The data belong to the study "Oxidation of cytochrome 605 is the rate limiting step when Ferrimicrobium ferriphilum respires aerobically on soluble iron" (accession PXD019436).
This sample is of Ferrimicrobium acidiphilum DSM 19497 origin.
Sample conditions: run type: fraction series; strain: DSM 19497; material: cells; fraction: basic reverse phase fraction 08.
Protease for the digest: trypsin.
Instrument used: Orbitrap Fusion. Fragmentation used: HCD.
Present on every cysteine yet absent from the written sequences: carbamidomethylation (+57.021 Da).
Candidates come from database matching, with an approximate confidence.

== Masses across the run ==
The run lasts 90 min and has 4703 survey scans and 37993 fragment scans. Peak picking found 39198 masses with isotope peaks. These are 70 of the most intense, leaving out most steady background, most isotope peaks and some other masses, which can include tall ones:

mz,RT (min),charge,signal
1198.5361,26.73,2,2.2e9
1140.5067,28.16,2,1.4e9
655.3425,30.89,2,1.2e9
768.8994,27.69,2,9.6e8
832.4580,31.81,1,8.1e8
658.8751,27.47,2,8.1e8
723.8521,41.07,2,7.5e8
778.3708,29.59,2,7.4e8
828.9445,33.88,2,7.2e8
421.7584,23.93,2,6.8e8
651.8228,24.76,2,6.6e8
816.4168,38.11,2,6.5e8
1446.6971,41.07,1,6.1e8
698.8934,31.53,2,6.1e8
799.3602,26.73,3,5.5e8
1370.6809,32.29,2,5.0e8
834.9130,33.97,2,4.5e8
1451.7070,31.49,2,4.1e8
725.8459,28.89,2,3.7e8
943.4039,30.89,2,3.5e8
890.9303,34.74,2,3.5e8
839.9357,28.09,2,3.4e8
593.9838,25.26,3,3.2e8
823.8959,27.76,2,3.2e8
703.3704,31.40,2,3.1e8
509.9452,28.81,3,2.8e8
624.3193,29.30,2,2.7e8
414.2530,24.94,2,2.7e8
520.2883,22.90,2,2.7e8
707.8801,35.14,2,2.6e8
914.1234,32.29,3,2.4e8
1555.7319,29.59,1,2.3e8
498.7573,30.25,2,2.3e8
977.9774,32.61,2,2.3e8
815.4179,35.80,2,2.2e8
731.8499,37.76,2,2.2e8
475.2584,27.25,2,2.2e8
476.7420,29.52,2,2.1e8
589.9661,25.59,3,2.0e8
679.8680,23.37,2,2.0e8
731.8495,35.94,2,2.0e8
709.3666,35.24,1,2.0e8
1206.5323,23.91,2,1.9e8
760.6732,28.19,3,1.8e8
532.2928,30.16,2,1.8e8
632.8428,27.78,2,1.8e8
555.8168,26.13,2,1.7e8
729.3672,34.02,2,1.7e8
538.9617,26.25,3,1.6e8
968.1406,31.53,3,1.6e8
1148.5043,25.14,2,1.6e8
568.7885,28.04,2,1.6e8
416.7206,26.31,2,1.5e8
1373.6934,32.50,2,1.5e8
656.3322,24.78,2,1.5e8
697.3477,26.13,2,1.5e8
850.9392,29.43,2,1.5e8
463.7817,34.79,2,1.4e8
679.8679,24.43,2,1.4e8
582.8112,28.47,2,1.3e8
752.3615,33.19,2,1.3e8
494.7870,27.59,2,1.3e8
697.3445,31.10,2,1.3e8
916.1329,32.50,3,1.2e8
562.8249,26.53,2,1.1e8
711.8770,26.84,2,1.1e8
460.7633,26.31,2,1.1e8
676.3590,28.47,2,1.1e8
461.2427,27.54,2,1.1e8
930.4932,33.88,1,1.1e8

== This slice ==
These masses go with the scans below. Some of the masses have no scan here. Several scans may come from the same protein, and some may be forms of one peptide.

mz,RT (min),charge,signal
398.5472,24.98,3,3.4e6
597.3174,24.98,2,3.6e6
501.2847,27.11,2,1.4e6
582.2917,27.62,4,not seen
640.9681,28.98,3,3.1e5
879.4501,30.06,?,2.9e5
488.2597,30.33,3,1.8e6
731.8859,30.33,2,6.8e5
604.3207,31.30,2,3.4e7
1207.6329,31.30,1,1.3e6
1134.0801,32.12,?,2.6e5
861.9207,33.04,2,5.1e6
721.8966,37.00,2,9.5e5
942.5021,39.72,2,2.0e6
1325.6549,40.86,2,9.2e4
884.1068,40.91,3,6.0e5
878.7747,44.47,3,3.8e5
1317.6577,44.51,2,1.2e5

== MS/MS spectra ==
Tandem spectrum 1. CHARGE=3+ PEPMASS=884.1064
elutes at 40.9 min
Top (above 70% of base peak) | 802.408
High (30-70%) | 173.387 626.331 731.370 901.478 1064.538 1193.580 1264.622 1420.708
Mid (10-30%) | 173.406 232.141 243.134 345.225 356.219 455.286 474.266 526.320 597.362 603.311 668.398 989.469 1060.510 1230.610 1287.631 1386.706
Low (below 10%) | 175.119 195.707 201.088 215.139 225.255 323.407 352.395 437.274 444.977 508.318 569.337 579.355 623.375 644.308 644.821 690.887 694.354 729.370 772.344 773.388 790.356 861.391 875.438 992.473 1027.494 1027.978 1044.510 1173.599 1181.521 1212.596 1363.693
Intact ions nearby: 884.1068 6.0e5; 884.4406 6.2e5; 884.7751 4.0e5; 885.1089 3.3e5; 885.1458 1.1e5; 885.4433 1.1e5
Explained peaks: {"802.408": "y7", "901.478": "y8", "1264.622": "y11", "1064.538": "y9", "1420.708": "y13", "1193.580": "y10", "731.370": "y6", "603.311": "y5", "232.141": "y2", "356.219": "b3", "597.362": "b6", "1287.631": "b14", "474.266": "y4", "668.398": "b7", "455.286": "b4", "1386.706": "b15", "1230.610": "b13", "526.320": "b5", "243.134": "b2", "345.225": "y3", "1212.596": "b13-H2O", "215.139": "a2", "201.088": "internal-AE", "1363.693": "y12", "1044.510": "b11", "508.318": "b5-H2O", "579.355": "b6-H2O", "437.274": "b4-H2O", "175.119": "y1"}
Best candidate: EILVAAAGDGM(+15.99)SVGVAEYVAQEELGR [0.99]

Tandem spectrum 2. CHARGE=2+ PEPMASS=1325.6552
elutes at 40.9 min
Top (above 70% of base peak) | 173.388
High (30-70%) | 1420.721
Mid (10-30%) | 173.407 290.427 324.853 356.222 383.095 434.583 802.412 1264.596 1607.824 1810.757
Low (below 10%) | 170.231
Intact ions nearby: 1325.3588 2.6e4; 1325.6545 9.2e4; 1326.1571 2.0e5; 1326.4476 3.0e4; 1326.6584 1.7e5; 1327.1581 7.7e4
The same neutral mass as scan 1, in a different charge state and at about the same time. Recurring here: that scan's b3, y7, y11 and y13.
Explained peaks: {"1420.721": "y13", "1264.596": "y11", "802.412": "y7", "356.222": "b3"}
Best candidate: EILVAAAGDGM(+15.99)SVGVAEYVAQEELGR [0.60]

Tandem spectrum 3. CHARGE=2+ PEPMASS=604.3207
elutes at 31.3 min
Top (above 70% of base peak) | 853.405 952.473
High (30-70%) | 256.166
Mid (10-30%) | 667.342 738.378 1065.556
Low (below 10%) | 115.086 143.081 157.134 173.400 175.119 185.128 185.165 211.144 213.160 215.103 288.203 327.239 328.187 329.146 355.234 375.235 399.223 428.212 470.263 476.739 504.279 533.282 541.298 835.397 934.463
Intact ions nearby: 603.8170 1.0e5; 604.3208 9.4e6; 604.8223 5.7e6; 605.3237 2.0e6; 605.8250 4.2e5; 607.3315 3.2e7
Explained peaks: {"853.405": "y7", "952.473": "y8", "256.166": "b3", "738.378": "y6", "667.342": "y5", "1065.556": "y9", "185.165": "internal-IV-CO", "504.279": "y4", "375.235": "y3", "213.160": "internal-IV", "143.081": "b2", "328.187": "internal-IVD", "355.234": "b4", "327.239": "a4", "115.086": "a2", "175.119": "y1", "934.463": "y8-H2O", "476.739": "y8 2+", "157.134": "internal-AI-CO", "470.263": "b5", "533.282": "y9 2+", "288.203": "y2", "399.223": "internal-AIVD", "541.298": "b6", "215.103": "internal-VD", "835.397": "y7-H2O", "185.128": "internal-AI"}
Best candidate: AAIVDAYESLR [0.99]

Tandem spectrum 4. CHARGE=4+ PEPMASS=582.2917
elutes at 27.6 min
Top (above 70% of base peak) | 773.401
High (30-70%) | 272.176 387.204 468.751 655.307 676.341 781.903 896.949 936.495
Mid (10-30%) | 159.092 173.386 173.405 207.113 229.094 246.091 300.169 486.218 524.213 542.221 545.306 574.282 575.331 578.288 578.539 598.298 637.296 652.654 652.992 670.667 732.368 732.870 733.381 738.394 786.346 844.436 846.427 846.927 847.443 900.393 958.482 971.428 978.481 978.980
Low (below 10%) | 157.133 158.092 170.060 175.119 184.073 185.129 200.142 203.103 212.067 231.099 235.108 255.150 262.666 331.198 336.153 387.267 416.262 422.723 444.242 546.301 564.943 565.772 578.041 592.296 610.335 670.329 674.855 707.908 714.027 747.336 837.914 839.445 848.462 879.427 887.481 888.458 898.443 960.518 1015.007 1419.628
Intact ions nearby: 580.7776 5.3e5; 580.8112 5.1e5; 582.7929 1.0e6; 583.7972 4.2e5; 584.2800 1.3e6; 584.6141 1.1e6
Explained peaks: {"773.401": "y6-NH3", "896.949": "y15 2+", "387.204": "y6-NH3 2+", "676.341": "y17 3+", "781.903": "y13 2+", "272.176": "a2", "732.870": "y12 2+ isotope", "732.368": "y12 2+", "652.992": "y16 3+ isotope", "846.927": "y14 2+ isotope", "846.427": "y14 2+", "978.980": "y16 2+ isotope", "159.092": "W immonium", "652.654": "y16 3+", "978.481": "y16 2+", "300.169": "b2", "598.298": "y15 3+", "714.027": "y18 3+", "610.335": "y10 2+", "578.041": "precursor-NH3 4+", "674.855": "y11 2+", "175.119": "y1", "387.267": "y3", "837.914": "y14-NH3 2+", "262.666": "y4 2+", "331.198": "y5 2+", "158.092": "y1-NH3"}
Best candidate: WLAYTEVDESKVDQ(+0.98)HHIVR [0.90]

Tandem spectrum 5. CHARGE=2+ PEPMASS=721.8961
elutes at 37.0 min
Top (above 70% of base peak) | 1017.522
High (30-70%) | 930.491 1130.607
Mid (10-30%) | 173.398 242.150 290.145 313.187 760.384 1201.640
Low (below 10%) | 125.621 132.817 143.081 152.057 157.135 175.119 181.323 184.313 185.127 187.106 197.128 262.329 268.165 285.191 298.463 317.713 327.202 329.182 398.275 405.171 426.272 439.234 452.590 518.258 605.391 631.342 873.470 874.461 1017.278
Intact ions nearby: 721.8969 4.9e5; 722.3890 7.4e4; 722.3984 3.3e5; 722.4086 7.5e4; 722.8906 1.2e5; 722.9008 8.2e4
Explained peaks: {"1017.522": "y9", "1130.607": "y10", "930.491": "y8", "242.150": "b3", "313.187": "b4", "1201.640": "y11", "760.384": "y6", "290.145": "y2", "873.470": "y7", "631.342": "y5", "518.258": "y4", "175.119": "y1", "285.191": "a4", "398.275": "a5", "426.272": "b5", "405.171": "y3", "329.182": "internal-AISG", "143.081": "b2", "157.135": "internal-AI-CO", "185.127": "internal-AI"}
Best candidate: AAVAISGIEILDDR [0.99]

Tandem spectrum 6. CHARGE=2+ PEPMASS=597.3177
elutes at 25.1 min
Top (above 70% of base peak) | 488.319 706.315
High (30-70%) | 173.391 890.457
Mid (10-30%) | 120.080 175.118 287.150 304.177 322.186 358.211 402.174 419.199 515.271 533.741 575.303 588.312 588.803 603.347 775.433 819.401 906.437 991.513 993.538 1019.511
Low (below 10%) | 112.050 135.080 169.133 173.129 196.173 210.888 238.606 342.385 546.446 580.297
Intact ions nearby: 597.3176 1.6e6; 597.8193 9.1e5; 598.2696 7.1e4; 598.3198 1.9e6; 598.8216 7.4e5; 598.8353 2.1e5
Explained peaks: {"488.319": "y4", "706.315": "b6", "890.457": "y8", "175.118": "y1", "588.803": "precursor-NH3 2+", "1019.511": "b9", "819.401": "b7", "588.312": "precursor-H2O 2+", "906.437": "b8", "304.177": "b2", "603.347": "y5", "287.150": "b2-NH3", "515.271": "y9-NH3 2+", "120.080": "F immonium", "775.433": "y7", "402.174": "b3-NH3", "358.211": "y3-NH3"}
Best candidate: FRDATDLSLR [0.99]

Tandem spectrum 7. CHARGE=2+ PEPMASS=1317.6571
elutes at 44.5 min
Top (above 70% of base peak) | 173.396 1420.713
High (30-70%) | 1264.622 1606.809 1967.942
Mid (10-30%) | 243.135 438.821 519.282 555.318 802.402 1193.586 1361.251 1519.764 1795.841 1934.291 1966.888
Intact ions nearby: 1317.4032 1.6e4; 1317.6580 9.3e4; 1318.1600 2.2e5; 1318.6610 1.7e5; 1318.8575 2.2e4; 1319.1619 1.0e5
Compared with scan 1, the neutral mass is about 16.00 Da lighter. Recurring here: scan 1's b2, y7, y10, y11 and y13.
Explained peaks: {"1420.713": "y13", "1264.622": "y11", "1606.809": "y15", "802.402": "y7", "1966.888": "y19", "1519.764": "y14", "1193.586": "y10", "243.135": "b2"}
Best candidate: EILVAAAGDGMSVGVAEYVAQEELGR [0.90]

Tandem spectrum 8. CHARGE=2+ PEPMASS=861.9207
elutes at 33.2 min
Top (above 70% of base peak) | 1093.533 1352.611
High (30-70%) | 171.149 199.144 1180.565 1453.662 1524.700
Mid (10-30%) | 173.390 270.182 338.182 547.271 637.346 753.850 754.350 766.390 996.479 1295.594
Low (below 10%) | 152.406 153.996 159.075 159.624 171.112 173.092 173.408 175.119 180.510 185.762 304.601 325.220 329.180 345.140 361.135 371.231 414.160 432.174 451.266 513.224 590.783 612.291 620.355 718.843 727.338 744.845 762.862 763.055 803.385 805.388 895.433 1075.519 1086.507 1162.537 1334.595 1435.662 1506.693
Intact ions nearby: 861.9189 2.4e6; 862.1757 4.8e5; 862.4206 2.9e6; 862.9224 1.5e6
Explained peaks: {"1093.533": "y8", "1352.611": "y11", "1524.700": "y13", "1180.565": "y9", "1453.662": "y12", "199.144": "b2", "171.149": "a2", "1295.594": "y10", "637.346": "y4", "270.182": "b3", "766.390": "y5", "996.479": "y7", "547.271": "y8 2+", "338.182": "y2", "754.350": "y13-H2O 2+ isotope", "753.850": "y13-H2O 2+", "451.266": "y3", "1506.693": "y13-H2O", "345.140": "internal-ATGD", "895.433": "y6", "727.338": "y12 2+", "175.119": "y1", "173.092": "internal-AT", "1075.519": "y8-H2O", "590.783": "y9 2+", "371.231": "b4", "1334.595": "y11-H2O", "1435.662": "y12-H2O", "803.385": "y14-H2O 2+", "361.135": "internal-TGDS", "1086.507": "b11", "329.180": "internal-VATG", "171.112": "internal-VA"}
Best candidate: VVATGDSPTEEWLYR [0.99]

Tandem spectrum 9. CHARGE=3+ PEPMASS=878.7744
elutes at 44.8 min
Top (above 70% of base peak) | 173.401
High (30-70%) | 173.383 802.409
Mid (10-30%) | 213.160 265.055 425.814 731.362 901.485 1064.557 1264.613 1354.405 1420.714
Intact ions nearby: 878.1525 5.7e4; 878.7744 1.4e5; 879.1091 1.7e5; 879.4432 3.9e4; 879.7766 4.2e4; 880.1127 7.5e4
Same neutral mass as scan 7, in a different charge state and at about the same time. The peaks in common include that scan's y7, y11 and y13.
Explained peaks: {"802.409": "y7", "1264.613": "y11", "1064.557": "y9", "1420.714": "y13", "901.485": "y8", "731.362": "y6", "213.160": "internal-LV"}
Best candidate: EILVAAAGDGMSVGVAEYVAQEELGR [0.60]

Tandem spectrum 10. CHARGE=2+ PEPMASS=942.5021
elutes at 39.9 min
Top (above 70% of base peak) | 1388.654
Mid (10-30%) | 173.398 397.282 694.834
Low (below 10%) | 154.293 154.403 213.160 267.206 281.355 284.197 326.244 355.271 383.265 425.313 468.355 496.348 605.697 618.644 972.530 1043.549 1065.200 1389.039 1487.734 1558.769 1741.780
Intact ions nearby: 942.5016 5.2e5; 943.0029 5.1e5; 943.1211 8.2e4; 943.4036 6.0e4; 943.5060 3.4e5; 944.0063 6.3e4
Explained peaks: {"1388.654": "y12", "397.282": "b4", "694.834": "y12 2+", "496.348": "b5", "383.265": "internal-VLAV", "284.197": "internal-VLA", "1558.769": "y14", "326.244": "b3", "468.355": "a5", "1487.734": "y13", "213.160": "b2"}
Best candidate: LVLAVPSADETLEEELR [0.90]

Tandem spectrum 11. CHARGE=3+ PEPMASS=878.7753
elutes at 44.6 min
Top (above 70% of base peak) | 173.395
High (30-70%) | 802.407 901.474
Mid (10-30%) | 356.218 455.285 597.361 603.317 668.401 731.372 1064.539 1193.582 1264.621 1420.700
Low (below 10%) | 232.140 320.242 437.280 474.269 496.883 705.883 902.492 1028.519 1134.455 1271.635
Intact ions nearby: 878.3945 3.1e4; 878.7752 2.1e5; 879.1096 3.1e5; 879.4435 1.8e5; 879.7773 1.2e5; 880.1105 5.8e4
Same neutral mass as scan 7, at another charge and at about the same time. The peaks in common include scan 7's y7, y10, y11 and y13.
Explained peaks: {"802.407": "y7", "901.474": "y8", "1420.700": "y13", "1193.582": "y10", "1264.621": "y11", "1064.539": "y9", "731.372": "y6", "356.218": "b3", "603.317": "y5", "455.285": "b4", "597.361": "b6", "668.401": "b7", "232.140": "y2", "1271.635": "b14", "1028.519": "b11", "437.280": "b4-H2O", "474.269": "y4"}
Best candidate: EILVAAAGDGMSVGVAEYVAQEELGR [0.99]

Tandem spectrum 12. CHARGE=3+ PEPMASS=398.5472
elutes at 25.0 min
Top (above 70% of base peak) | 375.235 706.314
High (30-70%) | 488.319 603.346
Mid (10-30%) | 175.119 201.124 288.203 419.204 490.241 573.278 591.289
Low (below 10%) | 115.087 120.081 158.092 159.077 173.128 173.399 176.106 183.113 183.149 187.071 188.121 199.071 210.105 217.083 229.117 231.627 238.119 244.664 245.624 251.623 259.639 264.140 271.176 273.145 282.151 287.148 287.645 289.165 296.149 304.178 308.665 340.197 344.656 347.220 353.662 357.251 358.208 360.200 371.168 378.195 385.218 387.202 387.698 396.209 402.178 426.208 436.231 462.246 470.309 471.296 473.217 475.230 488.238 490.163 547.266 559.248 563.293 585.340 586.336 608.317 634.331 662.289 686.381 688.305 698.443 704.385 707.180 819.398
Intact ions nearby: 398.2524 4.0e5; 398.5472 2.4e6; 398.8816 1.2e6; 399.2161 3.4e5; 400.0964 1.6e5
The same neutral mass as scan 6, in a different charge state and at about the same time. Shared peaks include scan 6's b2, b6, b7, y1, y4 and y5.
Explained peaks: {"375.235": "y3", "706.314": "b6", "488.319": "y4", "603.346": "y5", "288.203": "y2", "175.119": "y1", "490.241": "b4", "419.204": "b3", "201.124": "internal-LS", "591.289": "b5", "573.278": "b5-H2O", "287.148": "b2-NH3", "585.340": "y5-H2O", "688.305": "b6-H2O", "120.081": "F immonium", "462.246": "a4", "173.128": "internal-LS-CO", "563.293": "a5", "344.656": "b6-H2O 2+", "304.178": "b2", "271.176": "y2-NH3", "158.092": "y1-NH3", "244.664": "y4 2+", "358.208": "y3-NH3", "819.398": "b7", "296.149": "b5 2+", "210.105": "b3 2+", "188.121": "y3 2+", "402.178": "b3-NH3", "470.309": "y4-H2O", "353.662": "b6 2+", "217.083": "internal-TD", "229.117": "internal-DL", "471.296": "y4-NH3", "187.071": "internal-DA", "183.113": "internal-LS-H2O", "686.381": "y6-H2O", "159.077": "internal-DA-CO", "245.624": "b4 2+", "473.217": "b4-NH3", "199.071": "internal-TD-H2O"}
Best candidate: FRDATDLSLR [0.99]

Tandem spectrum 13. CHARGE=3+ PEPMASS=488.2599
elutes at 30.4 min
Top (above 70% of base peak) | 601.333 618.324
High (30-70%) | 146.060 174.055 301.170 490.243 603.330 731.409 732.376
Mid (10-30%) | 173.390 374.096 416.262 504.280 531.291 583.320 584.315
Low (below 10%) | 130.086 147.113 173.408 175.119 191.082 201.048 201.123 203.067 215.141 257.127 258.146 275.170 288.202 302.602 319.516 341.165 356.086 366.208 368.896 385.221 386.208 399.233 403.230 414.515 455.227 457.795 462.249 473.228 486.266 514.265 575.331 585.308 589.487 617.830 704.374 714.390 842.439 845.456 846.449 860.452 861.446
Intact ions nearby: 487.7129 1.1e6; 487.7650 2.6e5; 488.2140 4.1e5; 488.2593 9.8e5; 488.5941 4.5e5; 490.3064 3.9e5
Explained peaks: {"618.324": "y5", "732.376": "b6", "490.243": "b4", "603.330": "b5", "731.409": "y6", "531.291": "y4", "416.262": "y3", "704.374": "a6", "514.265": "y4-NH3", "845.456": "b7", "860.452": "y7", "575.331": "a5", "201.123": "internal-LS", "175.119": "y1", "842.439": "y7-H2O", "399.233": "y3-NH3", "288.202": "y2", "462.249": "a4", "366.208": "y6 2+", "203.067": "internal-SD"}
Best candidate: RFGEIELSDQLR [0.99]

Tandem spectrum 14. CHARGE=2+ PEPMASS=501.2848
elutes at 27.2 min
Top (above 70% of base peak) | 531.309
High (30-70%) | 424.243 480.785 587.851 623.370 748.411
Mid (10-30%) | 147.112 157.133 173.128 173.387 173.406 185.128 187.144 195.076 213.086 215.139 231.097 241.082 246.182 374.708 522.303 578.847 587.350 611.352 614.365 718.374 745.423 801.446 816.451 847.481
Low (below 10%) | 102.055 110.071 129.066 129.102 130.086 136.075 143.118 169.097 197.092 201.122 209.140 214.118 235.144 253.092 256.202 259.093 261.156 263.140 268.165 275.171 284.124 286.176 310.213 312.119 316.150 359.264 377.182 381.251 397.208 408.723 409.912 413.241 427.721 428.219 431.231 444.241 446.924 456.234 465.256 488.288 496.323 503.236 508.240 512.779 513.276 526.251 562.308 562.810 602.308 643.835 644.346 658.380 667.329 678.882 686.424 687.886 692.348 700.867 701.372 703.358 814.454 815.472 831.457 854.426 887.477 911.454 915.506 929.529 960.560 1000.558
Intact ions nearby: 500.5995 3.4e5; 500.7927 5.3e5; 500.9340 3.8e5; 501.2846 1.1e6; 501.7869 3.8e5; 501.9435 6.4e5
Explained peaks: {"173.128": "a2", "801.446": "y7", "147.112": "y1", "587.350": "y5", "316.150": "b3", "129.102": "y1-H2O", "201.122": "b2", "130.086": "y1-NH3", "686.424": "y6", "488.288": "y4", "397.208": "b4-H2O", "261.156": "y2"}
Best candidate: SLDVVNLNK [0.90]

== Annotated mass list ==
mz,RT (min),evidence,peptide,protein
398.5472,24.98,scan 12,FRDATDLSLR,Uncharacterized protein (A0A0D8FWN4)
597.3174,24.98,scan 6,FRDATDLSLR,Uncharacterized protein (A0A0D8FWN4)
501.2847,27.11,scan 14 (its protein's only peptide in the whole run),SLDVVNLNK,Choice-of-anchor A domain-containing protein (A0A0D8FRM0) (rests on one peptide)
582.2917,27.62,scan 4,WLAYTEVDESKVDQ(+0.98)HHIVR,ptpA2
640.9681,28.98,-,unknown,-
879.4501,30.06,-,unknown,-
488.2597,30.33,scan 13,RFGEIELSDQLR,ptpA2
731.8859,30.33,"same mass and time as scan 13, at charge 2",RFGEIELSDQLR,ptpA2
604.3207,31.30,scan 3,AAIVDAYESLR,Uncharacterized protein (A0A0D8FWN4)
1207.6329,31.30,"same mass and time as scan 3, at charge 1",AAIVDAYESLR,Uncharacterized protein (A0A0D8FWN4)
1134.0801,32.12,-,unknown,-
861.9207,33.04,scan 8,VVATGDSPTEEWLYR,ptpA2
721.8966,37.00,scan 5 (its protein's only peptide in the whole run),AAVAISGIEILDDR,Putative FAD-linked oxidoreductase (A0A0D8FSD0) (rests on one peptide)
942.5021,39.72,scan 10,LVLAVPSADETLEEELR,ptpA2
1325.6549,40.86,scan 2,EILVAAAGDGM(+15.99)SVGVAEYVAQEELGR (uncertain),"ptpA2, if the peptide is right"
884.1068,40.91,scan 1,EILVAAAGDGM(+15.99)SVGVAEYVAQEELGR,ptpA2
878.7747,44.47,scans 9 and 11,EILVAAAGDGMSVGVAEYVAQEELGR,ptpA2
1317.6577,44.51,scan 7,EILVAAAGDGMSVGVAEYVAQEELGR,ptpA2

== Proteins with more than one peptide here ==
- Scans 1, 4, 7, 8, 10, 11 and 13: 5 peptides of Prolyl tripeptidyl peptidase (ptpA2, A0A0D8FVB9). These scans cover residues 60-76, 154-179, 191-209, 359-373 and 526-537 of its 697 residues. Scans 2 and 9 may belong here too.
- Scans 3, 6 and 12: 2 peptides of Uncharacterized protein (FEAC_07730, A0A0D8FWN4). These scans cover residues 231-240 and 244-254 of its 331 residues.